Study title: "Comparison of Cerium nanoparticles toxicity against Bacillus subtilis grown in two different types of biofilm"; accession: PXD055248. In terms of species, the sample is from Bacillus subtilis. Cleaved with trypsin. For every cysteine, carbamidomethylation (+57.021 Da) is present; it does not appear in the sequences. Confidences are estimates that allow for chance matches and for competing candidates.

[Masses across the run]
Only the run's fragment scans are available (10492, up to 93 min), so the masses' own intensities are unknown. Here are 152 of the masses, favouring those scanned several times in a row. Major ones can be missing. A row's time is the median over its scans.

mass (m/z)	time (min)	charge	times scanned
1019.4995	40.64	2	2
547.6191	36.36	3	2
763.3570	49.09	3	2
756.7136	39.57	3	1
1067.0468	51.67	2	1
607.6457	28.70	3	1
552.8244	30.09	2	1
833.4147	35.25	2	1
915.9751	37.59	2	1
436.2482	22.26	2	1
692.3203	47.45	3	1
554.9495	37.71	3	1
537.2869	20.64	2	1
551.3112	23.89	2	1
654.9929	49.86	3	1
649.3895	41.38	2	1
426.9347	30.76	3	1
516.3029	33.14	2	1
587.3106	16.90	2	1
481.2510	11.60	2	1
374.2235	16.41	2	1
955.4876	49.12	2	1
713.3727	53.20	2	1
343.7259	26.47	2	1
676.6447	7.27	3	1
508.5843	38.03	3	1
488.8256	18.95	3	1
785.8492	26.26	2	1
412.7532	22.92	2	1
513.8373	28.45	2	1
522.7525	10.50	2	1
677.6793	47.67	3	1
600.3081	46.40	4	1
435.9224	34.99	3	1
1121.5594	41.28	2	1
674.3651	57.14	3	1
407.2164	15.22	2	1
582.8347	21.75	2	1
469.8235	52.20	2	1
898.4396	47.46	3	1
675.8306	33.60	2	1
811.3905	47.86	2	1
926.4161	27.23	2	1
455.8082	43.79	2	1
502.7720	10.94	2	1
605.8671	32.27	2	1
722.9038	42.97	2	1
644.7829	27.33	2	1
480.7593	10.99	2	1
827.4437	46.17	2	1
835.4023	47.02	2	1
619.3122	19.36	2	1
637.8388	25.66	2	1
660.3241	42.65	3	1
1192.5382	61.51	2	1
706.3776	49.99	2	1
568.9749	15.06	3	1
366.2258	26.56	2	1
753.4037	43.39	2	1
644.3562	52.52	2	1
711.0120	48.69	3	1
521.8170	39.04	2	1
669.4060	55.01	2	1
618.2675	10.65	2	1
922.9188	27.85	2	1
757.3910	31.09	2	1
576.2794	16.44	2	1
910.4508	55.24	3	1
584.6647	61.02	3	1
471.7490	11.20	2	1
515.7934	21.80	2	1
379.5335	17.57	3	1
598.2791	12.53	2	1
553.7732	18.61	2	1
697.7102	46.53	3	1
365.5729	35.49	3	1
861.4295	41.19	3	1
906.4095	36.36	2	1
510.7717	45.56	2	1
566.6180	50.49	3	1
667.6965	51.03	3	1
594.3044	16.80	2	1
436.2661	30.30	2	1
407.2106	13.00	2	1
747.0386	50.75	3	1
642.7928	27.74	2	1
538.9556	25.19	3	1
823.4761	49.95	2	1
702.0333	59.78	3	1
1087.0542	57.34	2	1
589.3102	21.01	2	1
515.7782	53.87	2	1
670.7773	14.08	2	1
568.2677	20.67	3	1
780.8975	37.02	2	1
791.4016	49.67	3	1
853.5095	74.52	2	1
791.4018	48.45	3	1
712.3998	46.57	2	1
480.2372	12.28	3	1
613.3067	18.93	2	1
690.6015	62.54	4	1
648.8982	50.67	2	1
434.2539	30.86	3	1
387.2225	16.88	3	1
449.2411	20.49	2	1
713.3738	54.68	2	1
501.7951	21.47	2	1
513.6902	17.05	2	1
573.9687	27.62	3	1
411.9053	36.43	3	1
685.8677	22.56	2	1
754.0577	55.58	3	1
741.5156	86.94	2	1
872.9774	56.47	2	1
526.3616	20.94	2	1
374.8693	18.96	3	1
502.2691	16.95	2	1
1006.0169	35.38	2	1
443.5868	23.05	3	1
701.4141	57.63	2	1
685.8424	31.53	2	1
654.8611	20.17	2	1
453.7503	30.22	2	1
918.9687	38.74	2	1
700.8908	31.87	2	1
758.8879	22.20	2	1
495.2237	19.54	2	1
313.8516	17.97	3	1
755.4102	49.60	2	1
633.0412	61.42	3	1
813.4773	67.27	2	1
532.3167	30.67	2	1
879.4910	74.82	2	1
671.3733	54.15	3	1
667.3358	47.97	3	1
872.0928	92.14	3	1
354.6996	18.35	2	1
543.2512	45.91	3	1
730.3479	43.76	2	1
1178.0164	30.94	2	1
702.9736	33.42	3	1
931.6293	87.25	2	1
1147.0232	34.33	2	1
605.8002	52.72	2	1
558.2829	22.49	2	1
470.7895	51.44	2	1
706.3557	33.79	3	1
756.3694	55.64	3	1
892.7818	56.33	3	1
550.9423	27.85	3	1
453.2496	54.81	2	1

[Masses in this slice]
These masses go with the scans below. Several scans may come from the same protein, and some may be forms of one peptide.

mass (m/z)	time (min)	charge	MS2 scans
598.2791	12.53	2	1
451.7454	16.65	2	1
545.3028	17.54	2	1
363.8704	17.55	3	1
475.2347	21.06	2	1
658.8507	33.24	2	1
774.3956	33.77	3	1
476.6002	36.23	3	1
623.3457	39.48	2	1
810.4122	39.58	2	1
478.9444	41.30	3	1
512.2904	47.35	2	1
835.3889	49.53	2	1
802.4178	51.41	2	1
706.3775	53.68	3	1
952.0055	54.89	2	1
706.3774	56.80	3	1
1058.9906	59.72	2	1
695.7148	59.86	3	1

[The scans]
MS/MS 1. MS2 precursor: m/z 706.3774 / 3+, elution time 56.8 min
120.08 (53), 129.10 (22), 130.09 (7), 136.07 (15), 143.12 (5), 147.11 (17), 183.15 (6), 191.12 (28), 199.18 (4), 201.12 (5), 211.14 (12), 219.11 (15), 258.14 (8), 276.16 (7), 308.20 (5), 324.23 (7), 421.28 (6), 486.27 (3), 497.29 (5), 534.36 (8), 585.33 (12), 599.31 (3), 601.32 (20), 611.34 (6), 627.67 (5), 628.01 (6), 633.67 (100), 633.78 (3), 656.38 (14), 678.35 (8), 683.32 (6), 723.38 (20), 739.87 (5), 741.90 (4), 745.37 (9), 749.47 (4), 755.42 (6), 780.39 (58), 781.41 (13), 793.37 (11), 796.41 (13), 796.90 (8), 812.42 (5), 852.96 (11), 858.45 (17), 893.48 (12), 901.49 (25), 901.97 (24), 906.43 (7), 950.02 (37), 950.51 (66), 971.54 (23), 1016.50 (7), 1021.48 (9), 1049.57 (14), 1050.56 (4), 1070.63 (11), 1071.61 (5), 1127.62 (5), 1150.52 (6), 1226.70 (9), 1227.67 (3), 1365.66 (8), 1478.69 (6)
Sequences that fit:
  FAPPLIISKEDLDW(diox)AIEK	0.85
Protein: Ornithine aminotransferase (rocD, P38021)
Fragment ions: 147.11 = y1+ +K; 276.16 = y2+ +E; 678.35 = y5+ +W(diox)AI; 793.37 = y6+ +D; 1021.48 = y8+ +DL; 1150.52 = y9+ +E; 1365.66 = y11+ +SK; 683.32 = y11++; 739.87 = y12++ +I; 796.41 = y13++ +I; 852.96 = y14++ +L; 901.49 = y15++ +P; 950.02 = y16++ +P; 633.67 = y16+++; 219.11 = b2+ +FA; 129.10 = y1-H2O+; 130.09 = y1-NH3+; 258.14 = y2-H2O+; 191.12 = a2+; 308.20 = internal PPL; 324.23 = internal PLI; 120.08 = Imm-F; 950.51 = y16++ isotope

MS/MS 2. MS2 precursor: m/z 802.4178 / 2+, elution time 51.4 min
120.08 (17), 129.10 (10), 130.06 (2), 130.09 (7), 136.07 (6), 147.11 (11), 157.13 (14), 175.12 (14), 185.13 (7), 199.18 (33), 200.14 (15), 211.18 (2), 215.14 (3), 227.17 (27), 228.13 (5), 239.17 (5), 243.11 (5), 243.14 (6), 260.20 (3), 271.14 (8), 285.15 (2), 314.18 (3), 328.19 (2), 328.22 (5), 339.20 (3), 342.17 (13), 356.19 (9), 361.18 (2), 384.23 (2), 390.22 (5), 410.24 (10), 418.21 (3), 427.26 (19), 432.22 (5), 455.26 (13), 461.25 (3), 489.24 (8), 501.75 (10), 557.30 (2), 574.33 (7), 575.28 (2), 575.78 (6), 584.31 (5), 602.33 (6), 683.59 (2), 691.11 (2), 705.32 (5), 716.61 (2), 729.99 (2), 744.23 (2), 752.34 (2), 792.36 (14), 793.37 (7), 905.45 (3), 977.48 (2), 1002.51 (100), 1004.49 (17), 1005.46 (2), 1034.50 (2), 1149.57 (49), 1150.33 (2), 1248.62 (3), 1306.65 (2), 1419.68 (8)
Sequences that fit:
  ALGGGVFPISCIAADR	0.99
Protein: Ornithine aminotransferase (rocD, P38021)
Fragment ions: 175.12 = y1+ +R; 361.18 = y3+ +AD; 432.22 = y4+ +A; 705.32 = y6+ +CI; 792.36 = y7+ +S; 905.45 = y8+ +I; 1002.51 = y9+ +P; 501.75 = y9++; 1149.57 = y10+ +F; 575.28 = y10++; 1248.62 = y11+ +V; 1419.68 = y14+ +GGG; 185.13 = b2+ +AL; 356.19 = b5+ +GGG; 455.26 = b6+ +V; 602.33 = b7+ +F; 584.31 = b7-H2O+; 157.13 = a2+; 427.26 = a6+; 574.33 = a7+; 228.13 = internal LGG; 285.15 = internal LGGG; 120.08 = Imm-F

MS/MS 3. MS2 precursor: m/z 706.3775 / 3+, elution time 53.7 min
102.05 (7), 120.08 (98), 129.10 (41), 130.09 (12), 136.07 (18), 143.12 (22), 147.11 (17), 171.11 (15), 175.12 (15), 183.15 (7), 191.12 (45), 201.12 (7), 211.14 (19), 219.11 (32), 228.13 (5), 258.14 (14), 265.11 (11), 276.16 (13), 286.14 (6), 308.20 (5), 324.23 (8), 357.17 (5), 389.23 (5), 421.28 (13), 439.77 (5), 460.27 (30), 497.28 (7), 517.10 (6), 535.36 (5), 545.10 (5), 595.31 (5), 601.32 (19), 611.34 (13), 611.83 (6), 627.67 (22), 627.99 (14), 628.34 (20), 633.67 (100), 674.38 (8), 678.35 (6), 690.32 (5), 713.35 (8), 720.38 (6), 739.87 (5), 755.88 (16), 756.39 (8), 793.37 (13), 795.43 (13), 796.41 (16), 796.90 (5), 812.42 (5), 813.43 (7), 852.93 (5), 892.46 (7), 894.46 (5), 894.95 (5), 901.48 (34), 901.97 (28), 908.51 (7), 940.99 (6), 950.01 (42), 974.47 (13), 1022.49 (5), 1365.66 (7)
Same precursor as scan 1, but 3 min earlier. Shared peaks include scan 1's y5+, y6+, y11+, y12++, y13++, y15++, y16++ and y16+++.
Sequences that fit:
  FAPPLIISKEDLDW(diox)AIEK	0.90
Protein: Ornithine aminotransferase (rocD, P38021)
Fragment ions: 147.11 = y1+ +K; 276.16 = y2+ +E; 460.27 = y4+ +AI; 678.35 = y5+ +W(diox); 793.37 = y6+ +D; 1365.66 = y11+; 739.87 = y12++ +I; 796.41 = y13++ +I; 901.48 = y15++ +PL; 950.01 = y16++ +P; 633.67 = y16+++; 219.11 = b2+ +FA; 129.10 = y1-H2O+; 130.09 = y1-NH3+; 258.14 = y2-H2O+; 892.46 = y15-H2O++; 940.99 = y16-H2O++; 191.12 = a2+; 183.15 = internal PL-CO; 201.12 = internal IS; 211.14 = internal PL; 308.20 = internal PPL; 324.23 = internal PLI; 102.05 = Imm-E; 120.08 = Imm-F

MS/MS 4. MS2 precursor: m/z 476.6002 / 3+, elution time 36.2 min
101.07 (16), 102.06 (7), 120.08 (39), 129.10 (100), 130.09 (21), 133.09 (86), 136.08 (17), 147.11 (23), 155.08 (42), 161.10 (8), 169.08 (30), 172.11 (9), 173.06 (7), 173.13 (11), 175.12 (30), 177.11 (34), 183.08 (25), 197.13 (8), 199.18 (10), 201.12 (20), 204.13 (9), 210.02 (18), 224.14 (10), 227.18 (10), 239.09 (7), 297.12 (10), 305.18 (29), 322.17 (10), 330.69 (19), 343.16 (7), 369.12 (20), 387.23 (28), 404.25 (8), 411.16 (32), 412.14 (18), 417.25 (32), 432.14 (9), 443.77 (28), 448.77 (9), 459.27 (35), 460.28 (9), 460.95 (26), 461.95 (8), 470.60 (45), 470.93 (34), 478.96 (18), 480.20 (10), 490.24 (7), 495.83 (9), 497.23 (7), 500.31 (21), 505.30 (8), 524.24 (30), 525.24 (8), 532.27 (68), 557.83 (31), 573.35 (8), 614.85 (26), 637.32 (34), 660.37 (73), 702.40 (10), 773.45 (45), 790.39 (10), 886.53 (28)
Sequences that fit:
  QANDILLKDLER	0.99
Protein: Adenylosuccinate lyase (purB, P12047)
Fragment ions: 175.12 = y1+ +R; 417.25 = y3+ +LE; 532.27 = y4+ +D; 660.37 = y5+ +K; 330.69 = y5++; 773.45 = y6+ +L; 387.23 = y6++; 886.53 = y7+ +L; 443.77 = y7++; 500.31 = y8++ +I; 557.83 = y9++ +D; 614.85 = y10++ +N; 448.77 = b8++; 322.17 = y5-NH3++; 183.08 = b2-NH3+; 297.12 = b3-NH3+; 411.16 = b4-H2O+; 412.14 = b4-NH3+; 524.24 = b5-H2O+; 525.24 = b5-NH3+; 637.32 = b6-H2O+; 101.07 = a1+; 172.11 = a2+; 470.60 = parent-H2O+++; 470.93 = parent-NH3+++; 199.18 = internal IL-CO; 227.18 = internal IL; 343.16 = internal NDI; 102.06 = Imm-E

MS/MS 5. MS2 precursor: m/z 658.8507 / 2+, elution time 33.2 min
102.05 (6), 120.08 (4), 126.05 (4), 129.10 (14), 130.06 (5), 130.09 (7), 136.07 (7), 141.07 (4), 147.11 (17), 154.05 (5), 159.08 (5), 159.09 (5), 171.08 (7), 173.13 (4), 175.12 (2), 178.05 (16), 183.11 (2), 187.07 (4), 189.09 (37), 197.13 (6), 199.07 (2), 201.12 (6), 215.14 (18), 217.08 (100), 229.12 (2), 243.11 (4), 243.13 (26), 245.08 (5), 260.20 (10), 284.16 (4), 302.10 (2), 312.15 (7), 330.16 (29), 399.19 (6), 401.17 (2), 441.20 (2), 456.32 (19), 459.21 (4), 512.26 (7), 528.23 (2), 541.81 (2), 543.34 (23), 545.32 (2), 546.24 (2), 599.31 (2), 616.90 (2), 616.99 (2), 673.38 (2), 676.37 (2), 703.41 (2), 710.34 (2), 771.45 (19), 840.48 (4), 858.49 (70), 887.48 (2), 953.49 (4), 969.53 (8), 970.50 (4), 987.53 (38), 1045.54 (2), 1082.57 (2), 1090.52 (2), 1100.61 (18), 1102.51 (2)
Sequences that fit:
  SELESIDSPVIK	0.99
Protein: Ornithine aminotransferase (rocD, P38021)
Fragment ions: 147.11 = y1+ +K; 260.20 = y2+ +I; 456.32 = y4+ +PV; 543.34 = y5+ +S; 771.45 = y7+ +ID; 858.49 = y8+ +S; 987.53 = y9+ +E; 1100.61 = y10+ +L; 217.08 = b2+ +SE; 330.16 = b3+ +L; 459.21 = b4+ +E; 546.24 = b5+ +S; 129.10 = y1-H2O+; 130.09 = y1-NH3+; 840.48 = y8-H2O+; 969.53 = y9-H2O+; 970.50 = y9-NH3+; 541.81 = y10-H2O++; 199.07 = b2-H2O+; 312.15 = b3-H2O+; 441.20 = b4-H2O+; 528.23 = b5-H2O+; 189.09 = a2+; 173.13 = internal SI-CO; 183.11 = internal SI-H2O; 197.13 = internal PV; 201.12 = internal SI; 215.14 = internal EL-CO; 229.12 = internal ID; 243.13 = internal EL; 284.16 = internal SPV; 399.19 = internal DSPV; 102.05 = Imm-E

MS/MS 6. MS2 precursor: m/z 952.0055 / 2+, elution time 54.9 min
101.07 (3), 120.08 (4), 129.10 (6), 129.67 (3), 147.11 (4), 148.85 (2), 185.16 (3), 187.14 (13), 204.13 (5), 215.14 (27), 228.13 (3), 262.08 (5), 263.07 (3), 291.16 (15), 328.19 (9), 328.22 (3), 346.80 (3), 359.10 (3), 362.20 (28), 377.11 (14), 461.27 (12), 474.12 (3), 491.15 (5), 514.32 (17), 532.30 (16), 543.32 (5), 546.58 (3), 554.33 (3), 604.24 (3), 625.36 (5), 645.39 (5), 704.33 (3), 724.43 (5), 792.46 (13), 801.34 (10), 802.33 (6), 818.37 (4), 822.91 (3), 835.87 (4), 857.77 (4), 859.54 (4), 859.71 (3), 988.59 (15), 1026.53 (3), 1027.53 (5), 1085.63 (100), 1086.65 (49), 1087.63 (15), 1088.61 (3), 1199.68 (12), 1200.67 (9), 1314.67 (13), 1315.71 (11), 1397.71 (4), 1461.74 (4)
Sequences that fit:
  TLLNM(ox)DNPPVFLAVASGK	0.99
Protein: Iron-sulfur cluster carrier protein (salA, P50863)
Fragment ions: 147.11 = y1+ +K; 204.13 = y2+ +G; 291.16 = y3+ +S; 362.20 = y4+ +A; 461.27 = y5+ +V; 532.30 = y6+ +A; 645.39 = y7+ +L; 792.46 = y8+ +F; 988.59 = y10+ +PV; 1085.63 = y11+ +P; 543.32 = y11++; 1199.68 = y12+ +N; 1461.74 = y14+ +M(ox)D; 215.14 = b2+ +TL; 328.22 = b3+ +L; 704.33 = b6+ +NM(ox)D; 818.37 = b7+ +N; 129.10 = y1-H2O+; 801.34 = b7-NH3+; 187.14 = a2+; 228.13 = internal LN; 262.08 = internal NM(ox); 263.07 = internal M(ox)D; 377.11 = internal NM(ox)D; 554.33 = internal PPVFL; 120.08 = Imm-F

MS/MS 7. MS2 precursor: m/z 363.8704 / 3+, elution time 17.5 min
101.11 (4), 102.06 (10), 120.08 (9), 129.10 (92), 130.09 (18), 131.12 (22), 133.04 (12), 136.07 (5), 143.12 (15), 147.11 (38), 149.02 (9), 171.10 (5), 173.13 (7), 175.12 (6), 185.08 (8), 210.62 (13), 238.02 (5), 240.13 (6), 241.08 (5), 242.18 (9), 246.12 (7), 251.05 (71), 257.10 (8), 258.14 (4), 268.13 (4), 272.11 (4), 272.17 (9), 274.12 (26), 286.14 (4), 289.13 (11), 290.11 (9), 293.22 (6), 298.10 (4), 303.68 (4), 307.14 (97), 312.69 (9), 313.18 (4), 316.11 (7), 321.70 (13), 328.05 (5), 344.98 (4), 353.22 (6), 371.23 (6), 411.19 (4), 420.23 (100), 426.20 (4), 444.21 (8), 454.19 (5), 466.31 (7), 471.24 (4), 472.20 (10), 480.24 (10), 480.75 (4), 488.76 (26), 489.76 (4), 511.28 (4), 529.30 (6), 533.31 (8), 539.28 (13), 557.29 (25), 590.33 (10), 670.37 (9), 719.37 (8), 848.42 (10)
Sequences that fit:
  LKEEGLLCK	0.99
Protein: Ornithine aminotransferase (rocD, P38021)
Fragment ions: 147.11 = y1+ +K; 307.14 = y2+ +C; 420.23 = y3+ +L; 210.62 = y3++; 533.31 = y4+ +L; 590.33 = y5+ +G; 719.37 = y6+ +E; 848.42 = y7+ +E; 488.76 = y8++ +K; 242.18 = b2+ +LK; 371.23 = b3+ +E; 557.29 = b5+ +EG; 670.37 = b6+ +L; 129.10 = y1-H2O+; 130.09 = y1-NH3+; 289.13 = y2-H2O+; 290.11 = y2-NH3+; 480.24 = y8-NH3++; 353.22 = b3-H2O+; 539.28 = b5-H2O+; 240.13 = internal KE-H2O; 246.12 = internal LC-CO; 258.14 = internal KE; 274.12 = internal LC; 298.10 = internal EEG-H2O; 316.11 = internal EEG; 101.11 = Imm-K; 102.06 = Imm-E; 133.04 = Imm-C(cam)

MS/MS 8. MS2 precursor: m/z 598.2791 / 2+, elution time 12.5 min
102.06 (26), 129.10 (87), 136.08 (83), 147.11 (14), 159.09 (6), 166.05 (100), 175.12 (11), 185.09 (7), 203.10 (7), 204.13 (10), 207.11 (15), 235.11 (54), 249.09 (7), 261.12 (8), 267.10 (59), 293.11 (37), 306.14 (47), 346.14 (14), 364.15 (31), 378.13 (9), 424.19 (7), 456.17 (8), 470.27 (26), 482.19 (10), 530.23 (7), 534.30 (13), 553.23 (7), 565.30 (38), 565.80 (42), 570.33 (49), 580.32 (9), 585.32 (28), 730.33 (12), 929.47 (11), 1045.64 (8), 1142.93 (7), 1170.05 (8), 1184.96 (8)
Sequences that fit: unknown

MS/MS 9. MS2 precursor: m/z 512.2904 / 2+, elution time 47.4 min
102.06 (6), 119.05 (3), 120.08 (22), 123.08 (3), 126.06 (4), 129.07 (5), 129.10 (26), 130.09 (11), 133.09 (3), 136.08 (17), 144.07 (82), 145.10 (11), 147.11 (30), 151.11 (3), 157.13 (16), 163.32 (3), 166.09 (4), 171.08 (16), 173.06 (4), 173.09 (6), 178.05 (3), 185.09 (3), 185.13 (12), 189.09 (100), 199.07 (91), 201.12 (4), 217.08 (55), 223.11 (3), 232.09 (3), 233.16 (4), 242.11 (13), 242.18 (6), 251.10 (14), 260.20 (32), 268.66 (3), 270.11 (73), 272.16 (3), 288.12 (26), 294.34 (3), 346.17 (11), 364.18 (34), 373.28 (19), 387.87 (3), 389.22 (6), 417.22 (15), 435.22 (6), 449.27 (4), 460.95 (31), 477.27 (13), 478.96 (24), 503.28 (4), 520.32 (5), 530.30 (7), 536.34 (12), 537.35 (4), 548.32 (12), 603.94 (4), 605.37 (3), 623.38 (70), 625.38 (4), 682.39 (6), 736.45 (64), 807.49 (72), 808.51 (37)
Sequences that fit:
  DTALSYLLK	0.99
Protein: Adenylosuccinate lyase (purB, P12047)
Fragment ions: 147.11 = y1+ +K; 260.20 = y2+ +L; 373.28 = y3+ +L; 536.34 = y4+ +Y; 623.38 = y5+ +S; 736.45 = y6+ +L; 807.49 = y7+ +A; 217.08 = b2+ +DT; 288.12 = b3+ +A; 129.10 = y1-H2O+; 130.09 = y1-NH3+; 242.18 = y2-H2O+; 605.37 = y5-H2O+; 199.07 = b2-H2O+; 270.11 = b3-H2O+; 189.09 = a2+; 503.28 = parent-H2O++; 145.10 = internal TA-CO; 157.13 = internal AL-CO; 173.09 = internal TA; 185.13 = internal AL; 201.12 = internal LS; 223.11 = internal SY-CO; 251.10 = internal SY; 272.16 = internal ALS; 364.18 = internal LSY; 435.22 = internal ALSY; 477.27 = internal LSYL; 136.08 = Imm-Y

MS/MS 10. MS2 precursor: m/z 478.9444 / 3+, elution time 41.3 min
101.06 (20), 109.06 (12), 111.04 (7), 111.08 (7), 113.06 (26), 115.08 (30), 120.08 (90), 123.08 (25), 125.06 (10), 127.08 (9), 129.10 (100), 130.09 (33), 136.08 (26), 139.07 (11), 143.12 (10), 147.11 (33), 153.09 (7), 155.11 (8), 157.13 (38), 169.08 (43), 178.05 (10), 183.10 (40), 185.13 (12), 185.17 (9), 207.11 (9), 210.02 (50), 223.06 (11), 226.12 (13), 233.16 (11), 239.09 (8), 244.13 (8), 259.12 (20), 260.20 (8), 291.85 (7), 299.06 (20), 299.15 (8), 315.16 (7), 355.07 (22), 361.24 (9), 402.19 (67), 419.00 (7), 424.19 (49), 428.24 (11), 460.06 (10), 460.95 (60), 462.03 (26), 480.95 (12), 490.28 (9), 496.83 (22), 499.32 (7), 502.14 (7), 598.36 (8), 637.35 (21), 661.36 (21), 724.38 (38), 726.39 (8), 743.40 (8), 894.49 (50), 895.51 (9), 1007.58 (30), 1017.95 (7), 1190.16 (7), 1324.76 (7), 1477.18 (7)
Sequences that fit:
  LADKLGISFETIK	0.99
Protein: Putative signal peptide peptidase SppA (sppA, O34525)
Fragment ions: 147.11 = y1+ +K; 260.20 = y2+ +I; 361.24 = y3+ +T; 490.28 = y4+ +E; 637.35 = y5+ +F; 724.38 = y6+ +S; 894.49 = y8+ +GI; 1007.58 = y9+ +L; 661.36 = y12++ +ADK; 185.13 = b2+ +LA; 428.24 = b4+ +DK; 598.36 = b6+ +LG; 129.10 = y1-H2O+; 130.09 = y1-NH3+; 157.13 = a2+; 315.16 = internal ADK; 120.08 = Imm-F

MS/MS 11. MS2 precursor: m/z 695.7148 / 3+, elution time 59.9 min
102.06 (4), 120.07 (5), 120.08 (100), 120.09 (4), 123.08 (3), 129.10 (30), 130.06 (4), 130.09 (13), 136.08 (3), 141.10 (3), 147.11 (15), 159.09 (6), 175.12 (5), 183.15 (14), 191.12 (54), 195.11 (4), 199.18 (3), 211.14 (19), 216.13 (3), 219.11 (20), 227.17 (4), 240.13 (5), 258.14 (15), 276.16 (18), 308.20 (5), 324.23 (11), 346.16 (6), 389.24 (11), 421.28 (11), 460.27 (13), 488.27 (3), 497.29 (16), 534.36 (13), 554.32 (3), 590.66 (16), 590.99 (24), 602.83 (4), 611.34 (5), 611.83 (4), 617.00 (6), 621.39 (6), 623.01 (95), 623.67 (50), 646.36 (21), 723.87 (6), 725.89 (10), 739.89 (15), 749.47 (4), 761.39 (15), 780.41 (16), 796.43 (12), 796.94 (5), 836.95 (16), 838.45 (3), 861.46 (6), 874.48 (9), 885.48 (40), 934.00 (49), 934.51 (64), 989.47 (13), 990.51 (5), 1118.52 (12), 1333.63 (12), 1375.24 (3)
Against scan 1, the neutral mass is about 31.99 Da lighter. Recurring here: scan 1's b2+, y1+ and y2+. Moved by the same mass, divided by the ion's charge: that scan's y5+ to 646.36, y6+ to 761.39, y9+ to 1118.52, y12++ to 723.87, y13++ to 780.41.
Sequences that fit:
  FAPPLIISKEDLDWAIEK	0.99
Protein: Ornithine aminotransferase (rocD, P38021)
Fragment ions: 147.11 = y1+ +K; 276.16 = y2+ +E; 389.24 = y3+ +I; 460.27 = y4+ +A; 646.36 = y5+ +W; 761.39 = y6+ +D; 874.48 = y7+ +L; 1118.52 = y9+ +ED; 723.87 = y12++ +ISK; 780.41 = y13++ +I; 836.95 = y14++ +L; 885.48 = y15++ +P; 590.66 = y15+++; 934.00 = y16++ +P; 623.01 = y16+++; 219.11 = b2+ +FA; 129.10 = y1-H2O+; 130.09 = y1-NH3+; 258.14 = y2-H2O+; 191.12 = a2+; 183.15 = internal PL-CO; 195.11 = internal PP; 199.18 = internal LI-CO; 211.14 = internal PL; 216.13 = internal SK; 227.17 = internal LI; 308.20 = internal PPL; 324.23 = internal PLI; 421.28 = internal PPLI; 534.36 = internal PPLII; 102.06 = Imm-E; 120.08 = Imm-F; 159.09 = Imm-W

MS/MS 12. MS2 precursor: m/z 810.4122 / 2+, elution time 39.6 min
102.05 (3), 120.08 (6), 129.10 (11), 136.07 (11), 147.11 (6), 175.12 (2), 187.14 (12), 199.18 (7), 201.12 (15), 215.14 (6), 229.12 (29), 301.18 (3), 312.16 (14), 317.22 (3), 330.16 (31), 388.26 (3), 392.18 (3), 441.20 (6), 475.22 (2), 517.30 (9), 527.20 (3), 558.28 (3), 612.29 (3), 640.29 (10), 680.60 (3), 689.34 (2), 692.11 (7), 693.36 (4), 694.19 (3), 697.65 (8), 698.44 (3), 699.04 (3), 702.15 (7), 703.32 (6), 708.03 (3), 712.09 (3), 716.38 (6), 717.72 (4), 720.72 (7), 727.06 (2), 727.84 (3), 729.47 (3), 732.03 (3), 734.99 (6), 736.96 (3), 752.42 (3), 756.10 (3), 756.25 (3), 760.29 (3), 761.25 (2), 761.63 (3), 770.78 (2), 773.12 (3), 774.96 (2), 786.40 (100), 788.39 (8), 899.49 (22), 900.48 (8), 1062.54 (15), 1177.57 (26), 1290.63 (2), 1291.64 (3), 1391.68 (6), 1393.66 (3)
Sequences that fit:
  VETLDYLPGDEAGIK	0.99
Protein: Peptide chain release factor 2 (prfB, P28367)
Fragment ions: 147.11 = y1+ +K; 317.22 = y3+ +GI; 388.26 = y4+ +A; 517.30 = y5+ +E; 689.34 = y7+ +GD; 786.40 = y8+ +P; 899.49 = y9+ +L; 1062.54 = y10+ +Y; 1177.57 = y11+ +D; 1391.68 = y13+ +TL; 229.12 = b2+ +VE; 330.16 = b3+ +T; 558.28 = b5+ +LD; 129.10 = y1-H2O+; 312.16 = b3-H2O+; 703.32 = b6-H2O+; 201.12 = a2+; 187.14 = internal TL-CO; 215.14 = internal TL; 102.05 = Imm-E; 136.07 = Imm-Y

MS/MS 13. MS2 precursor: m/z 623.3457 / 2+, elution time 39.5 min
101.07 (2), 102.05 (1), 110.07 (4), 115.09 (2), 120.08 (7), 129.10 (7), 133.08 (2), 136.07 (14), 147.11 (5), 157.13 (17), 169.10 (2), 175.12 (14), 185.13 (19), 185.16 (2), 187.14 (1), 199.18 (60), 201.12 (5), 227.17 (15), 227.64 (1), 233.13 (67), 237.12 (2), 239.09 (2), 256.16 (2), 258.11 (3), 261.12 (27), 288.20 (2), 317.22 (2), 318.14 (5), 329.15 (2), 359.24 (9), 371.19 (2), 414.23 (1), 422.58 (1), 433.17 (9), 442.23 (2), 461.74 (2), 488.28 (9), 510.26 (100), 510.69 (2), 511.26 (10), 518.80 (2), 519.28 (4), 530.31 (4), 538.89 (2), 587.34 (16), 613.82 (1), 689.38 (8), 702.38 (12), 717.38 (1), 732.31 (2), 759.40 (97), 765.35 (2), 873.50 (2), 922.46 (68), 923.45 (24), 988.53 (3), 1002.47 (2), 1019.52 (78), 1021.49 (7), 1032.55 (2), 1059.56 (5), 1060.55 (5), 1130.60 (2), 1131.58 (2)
Sequences that fit:
  LIPYGDVEALR	0.99
Protein: Ornithine aminotransferase (rocD, P38021)
Fragment ions: 175.12 = y1+ +R; 288.20 = y2+ +L; 359.24 = y3+ +A; 488.28 = y4+ +E; 587.34 = y5+ +V; 702.38 = y6+ +D; 759.40 = y7+ +G; 922.46 = y8+ +Y; 461.74 = y8++; 1019.52 = y9+ +P; 510.26 = y9++; 227.17 = b2+ +LI; 1002.47 = y9-NH3+; 199.18 = a2+; 157.13 = internal AL-CO; 185.13 = internal AL; 261.12 = internal PY; 433.17 = internal PYGD; 102.05 = Imm-E; 136.07 = Imm-Y

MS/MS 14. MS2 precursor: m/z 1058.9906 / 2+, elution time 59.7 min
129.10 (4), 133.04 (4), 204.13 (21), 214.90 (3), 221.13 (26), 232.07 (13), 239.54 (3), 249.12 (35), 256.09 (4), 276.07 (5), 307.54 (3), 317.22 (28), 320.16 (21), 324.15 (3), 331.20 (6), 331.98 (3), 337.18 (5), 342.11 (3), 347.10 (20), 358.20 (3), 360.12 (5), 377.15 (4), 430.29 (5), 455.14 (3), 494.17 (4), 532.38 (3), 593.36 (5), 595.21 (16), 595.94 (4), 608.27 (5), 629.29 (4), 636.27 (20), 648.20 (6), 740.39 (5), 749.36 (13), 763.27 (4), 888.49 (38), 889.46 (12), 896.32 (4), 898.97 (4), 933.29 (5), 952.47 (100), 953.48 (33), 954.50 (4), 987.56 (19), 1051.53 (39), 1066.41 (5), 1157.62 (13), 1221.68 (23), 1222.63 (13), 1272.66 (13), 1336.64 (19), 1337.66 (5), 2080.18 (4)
Sequences that fit:
  TFACDWDGIVPDM(ox)YILGK	0.99
Protein: Ornithine aminotransferase (rocD, P38021)
Fragment ions: 204.13 = y2+ +GK; 317.22 = y3+ +L; 430.29 = y4+ +I; 593.36 = y5+ +Y; 740.39 = y6+ +M(ox); 952.47 = y8+ +PD; 1051.53 = y9+ +V; 1221.68 = y11+ +GI; 249.12 = b2+ +TF; 320.16 = b3+ +A; 595.21 = b5+ +CD; 896.32 = b7+ +WD; 1066.41 = b9+ +GI; 129.10 = y1-H2O+; 763.27 = b6-H2O+; 221.13 = a2+; 232.07 = internal AC; 360.12 = internal PDM(ox); 494.17 = internal FACD; 133.04 = Imm-C(cam)

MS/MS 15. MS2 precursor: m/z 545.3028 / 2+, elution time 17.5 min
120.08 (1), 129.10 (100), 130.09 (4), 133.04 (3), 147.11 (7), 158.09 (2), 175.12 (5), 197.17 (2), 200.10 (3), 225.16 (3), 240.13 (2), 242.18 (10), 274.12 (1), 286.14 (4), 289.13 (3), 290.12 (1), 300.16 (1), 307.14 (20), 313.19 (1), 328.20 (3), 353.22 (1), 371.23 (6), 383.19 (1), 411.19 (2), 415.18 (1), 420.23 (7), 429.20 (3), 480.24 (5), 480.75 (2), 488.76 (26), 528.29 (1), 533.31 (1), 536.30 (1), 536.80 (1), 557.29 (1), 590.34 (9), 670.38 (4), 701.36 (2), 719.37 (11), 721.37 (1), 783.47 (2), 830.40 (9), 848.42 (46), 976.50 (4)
The same neutral mass as scan 7, in a different charge state and at about the same time. Recurring here: scan 7's y1+, y2+, y3+, y4+, y5+, y6+, y7+ and y8++.
Sequences that fit:
  LKEEGLLCK	0.99
Protein: Ornithine aminotransferase (rocD, P38021)
Fragment ions: 147.11 = y1+ +K; 307.14 = y2+ +C; 420.23 = y3+ +L; 533.31 = y4+ +L; 590.34 = y5+ +G; 719.37 = y6+ +E; 848.42 = y7+ +E; 976.50 = y8+ +K; 488.76 = y8++; 242.18 = b2+ +LK; 371.23 = b3+ +E; 557.29 = b5+ +EG; 670.38 = b6+ +L; 783.47 = b7+ +L; 129.10 = y1-H2O+; 130.09 = y1-NH3+; 289.13 = y2-H2O+; 290.12 = y2-NH3+; 701.36 = y6-H2O+; 830.40 = y7-H2O+; 480.24 = y8-NH3++; 225.16 = b2-NH3+; 353.22 = b3-H2O+; 536.30 = parent-H2O++; 536.80 = parent-NH3++; 274.12 = internal LC; 300.16 = internal EGL; 429.20 = internal EEGL; 133.04 = Imm-C(cam)

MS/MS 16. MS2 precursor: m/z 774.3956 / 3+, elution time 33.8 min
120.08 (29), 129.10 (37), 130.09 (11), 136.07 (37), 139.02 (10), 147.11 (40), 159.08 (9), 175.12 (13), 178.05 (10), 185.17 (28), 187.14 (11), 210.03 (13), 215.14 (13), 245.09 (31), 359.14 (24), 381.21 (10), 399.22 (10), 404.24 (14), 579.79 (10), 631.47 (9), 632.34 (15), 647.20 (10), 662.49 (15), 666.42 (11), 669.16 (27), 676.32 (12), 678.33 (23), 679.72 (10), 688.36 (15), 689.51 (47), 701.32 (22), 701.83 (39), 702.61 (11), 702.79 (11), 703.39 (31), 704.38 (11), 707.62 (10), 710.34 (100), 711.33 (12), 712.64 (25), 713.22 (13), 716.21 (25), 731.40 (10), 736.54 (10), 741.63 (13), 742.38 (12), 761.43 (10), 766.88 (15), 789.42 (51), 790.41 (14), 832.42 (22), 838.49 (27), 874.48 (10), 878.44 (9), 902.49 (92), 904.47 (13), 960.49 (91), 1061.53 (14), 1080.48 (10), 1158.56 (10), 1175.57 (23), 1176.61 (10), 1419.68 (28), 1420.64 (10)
Sequences that fit:
  LTGKEM(ox)ILPM(ox)NTGAEAVESAVK	0.90
Protein: Ornithine aminotransferase (rocD, P38021)
Fragment ions: 147.11 = y1+ +K; 404.24 = y4+ +SAV; 632.34 = y6+ +VE; 703.39 = y7+ +A; 832.42 = y8+ +E; 960.49 = y10+ +GA; 1061.53 = y11+ +T; 1175.57 = y12+ +N; 1419.68 = y14+ +PM(ox); 710.34 = y14++; 766.88 = y15++ +L; 215.14 = b2+ +LT; 676.32 = b6+; 789.42 = b7+ +I; 902.49 = b8+ +L; 129.10 = y1-H2O+; 130.09 = y1-NH3+; 1158.56 = y12-NH3+; 579.79 = y12-NH3++; 701.83 = y14-NH3++; 838.49 = b8-CH4SO+; 701.32 = b13-NH3++; 187.14 = a2+; 159.08 = internal TG; 245.09 = internal PM(ox); 359.14 = internal PM(ox)N

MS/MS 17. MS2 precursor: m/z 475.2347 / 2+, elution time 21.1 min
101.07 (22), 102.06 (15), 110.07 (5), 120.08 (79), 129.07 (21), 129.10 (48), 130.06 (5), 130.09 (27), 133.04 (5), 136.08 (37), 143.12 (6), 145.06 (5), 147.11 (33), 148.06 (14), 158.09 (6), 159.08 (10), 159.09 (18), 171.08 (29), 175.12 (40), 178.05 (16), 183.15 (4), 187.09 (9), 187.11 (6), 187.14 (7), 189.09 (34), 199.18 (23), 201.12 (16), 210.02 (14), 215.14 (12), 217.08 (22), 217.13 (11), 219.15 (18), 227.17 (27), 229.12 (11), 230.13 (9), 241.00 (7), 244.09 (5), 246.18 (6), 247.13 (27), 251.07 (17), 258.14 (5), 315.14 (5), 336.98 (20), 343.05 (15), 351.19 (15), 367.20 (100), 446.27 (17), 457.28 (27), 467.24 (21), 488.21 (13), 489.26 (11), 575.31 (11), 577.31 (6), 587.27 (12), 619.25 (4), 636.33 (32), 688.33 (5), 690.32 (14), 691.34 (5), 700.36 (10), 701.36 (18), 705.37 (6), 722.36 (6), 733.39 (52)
Sequences that fit:
  TDPFENVK	0.98
Protein: Quinol oxidase subunit 2 (qoxA, P34957)
Fragment ions: 147.11 = y1+ +K; 246.18 = y2+ +V; 489.26 = y4+ +EN; 636.33 = y5+ +F; 733.39 = y6+ +P; 367.20 = y6++; 217.08 = b2+ +TD; 129.10 = y1-H2O+; 130.09 = y1-NH3+; 189.09 = a2+; 102.06 = Imm-E; 120.08 = Imm-F

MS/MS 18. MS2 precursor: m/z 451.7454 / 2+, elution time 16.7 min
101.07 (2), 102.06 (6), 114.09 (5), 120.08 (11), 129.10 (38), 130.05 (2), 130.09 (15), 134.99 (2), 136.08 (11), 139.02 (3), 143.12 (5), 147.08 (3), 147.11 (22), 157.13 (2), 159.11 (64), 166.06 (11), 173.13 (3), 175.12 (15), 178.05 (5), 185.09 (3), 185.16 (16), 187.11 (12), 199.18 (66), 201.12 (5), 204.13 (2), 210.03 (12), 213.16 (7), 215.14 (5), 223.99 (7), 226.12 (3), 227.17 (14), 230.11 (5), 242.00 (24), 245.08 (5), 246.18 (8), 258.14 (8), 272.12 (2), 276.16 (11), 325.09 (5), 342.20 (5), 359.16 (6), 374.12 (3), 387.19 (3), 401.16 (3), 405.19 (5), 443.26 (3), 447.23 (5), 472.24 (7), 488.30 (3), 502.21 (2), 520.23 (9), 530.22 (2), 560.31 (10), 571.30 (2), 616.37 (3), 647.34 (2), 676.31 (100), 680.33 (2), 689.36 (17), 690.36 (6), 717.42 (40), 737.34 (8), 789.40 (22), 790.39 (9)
Sequences that fit:
  IIGVDEEK	0.99
Protein: HTH-type transcriptional regulator MntR (mntR, P54512)
Fragment ions: 147.11 = y1+ +K; 276.16 = y2+ +E; 405.19 = y3+ +E; 520.23 = y4+ +D; 676.31 = y6+ +GV; 789.40 = y7+ +I; 227.17 = b2+ +II; 129.10 = y1-H2O+; 130.09 = y1-NH3+; 258.14 = y2-H2O+; 387.19 = y3-H2O+; 502.21 = y4-H2O+; 199.18 = a2+; 272.12 = internal GVD; 374.12 = internal DEE; 102.06 = Imm-E

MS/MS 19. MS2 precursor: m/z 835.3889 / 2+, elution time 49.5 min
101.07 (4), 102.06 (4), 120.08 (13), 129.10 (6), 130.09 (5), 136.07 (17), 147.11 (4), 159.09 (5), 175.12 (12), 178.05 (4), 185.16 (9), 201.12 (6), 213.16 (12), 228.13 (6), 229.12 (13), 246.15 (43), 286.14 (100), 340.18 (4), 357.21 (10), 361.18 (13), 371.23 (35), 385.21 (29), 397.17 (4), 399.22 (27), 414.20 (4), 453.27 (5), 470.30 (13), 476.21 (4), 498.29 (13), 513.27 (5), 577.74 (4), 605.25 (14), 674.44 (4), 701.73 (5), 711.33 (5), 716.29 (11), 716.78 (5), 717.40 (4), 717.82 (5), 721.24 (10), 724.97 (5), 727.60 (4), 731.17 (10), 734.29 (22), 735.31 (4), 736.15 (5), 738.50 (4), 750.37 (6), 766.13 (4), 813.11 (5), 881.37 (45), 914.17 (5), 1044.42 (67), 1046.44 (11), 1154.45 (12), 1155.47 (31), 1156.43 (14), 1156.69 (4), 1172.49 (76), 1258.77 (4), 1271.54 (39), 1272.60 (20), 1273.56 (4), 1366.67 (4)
Sequences that fit:
  IGDLVQYFEEDDAR	0.99
Protein: HTH-type transcriptional regulator MntR (mntR, P54512)
Fragment ions: 175.12 = y1+ +R; 246.15 = y2+ +A; 361.18 = y3+ +D; 476.21 = y4+ +D; 605.25 = y5+ +E; 734.29 = y6+ +E; 881.37 = y7+ +F; 1044.42 = y8+ +Y; 1172.49 = y9+ +Q; 1271.54 = y10+ +V; 286.14 = b3+ +IGD; 399.22 = b4+ +L; 498.29 = b5+ +V; 716.29 = y6-H2O+; 1154.45 = y9-H2O+; 1155.47 = y9-NH3+; 577.74 = y9-H2O++; 371.23 = a4+; 470.30 = a5+; 185.16 = internal LV-CO; 201.12 = internal DL-CO; 213.16 = internal LV; 228.13 = internal VQ; 229.12 = internal DL; 385.21 = internal GDLV; 101.07 = Imm-Q; 102.06 = Imm-E; 120.08 = Imm-F; 136.07 = Imm-Y

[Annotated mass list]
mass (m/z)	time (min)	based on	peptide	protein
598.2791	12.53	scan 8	unknown	-
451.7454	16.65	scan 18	IIGVDEEK	mntR
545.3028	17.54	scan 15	LKEEGLLCK	rocD
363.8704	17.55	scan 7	LKEEGLLCK	rocD
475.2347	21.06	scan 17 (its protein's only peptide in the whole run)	TDPFENVK	qoxA (rests on one peptide)
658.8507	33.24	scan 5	SELESIDSPVIK	rocD
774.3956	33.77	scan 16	LTGKEM(ox)ILPM(ox)NTGAEAVESAVK	rocD
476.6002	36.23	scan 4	QANDILLKDLER	purB
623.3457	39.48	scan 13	LIPYGDVEALR	rocD
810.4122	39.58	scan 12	VETLDYLPGDEAGIK	prfB
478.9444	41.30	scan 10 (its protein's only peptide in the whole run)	LADKLGISFETIK	sppA (rests on one peptide)
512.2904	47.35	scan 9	DTALSYLLK	purB
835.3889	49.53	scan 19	IGDLVQYFEEDDAR	mntR
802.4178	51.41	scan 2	ALGGGVFPISCIAADR	rocD
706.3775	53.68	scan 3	FAPPLIISKEDLDW(diox)AIEK	rocD
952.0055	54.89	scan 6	TLLNM(ox)DNPPVFLAVASGK	salA
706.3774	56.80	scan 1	FAPPLIISKEDLDW(diox)AIEK	rocD
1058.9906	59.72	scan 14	TFACDWDGIVPDM(ox)YILGK	rocD
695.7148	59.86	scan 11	FAPPLIISKEDLDWAIEK	rocD

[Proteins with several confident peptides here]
- Scans 1, 2, 3, 5, 7, 11, 13, 14, 15 and 16: 7 peptides of Ornithine aminotransferase (rocD, P38021). These scans cover residues 97-118, 173-183, 241-274, 324-335, 359-367 and 376-393 of its 401 residues.
- Scans 4 and 9: 2 peptides of Adenylosuccinate lyase (purB, P12047). These scans cover residues 99-119 of its 431 residues.
- Scans 18 and 19: 2 peptides of HTH-type transcriptional regulator MntR (mntR, P54512). These scans cover residues 86-93 and 113-126 of its 142 residues.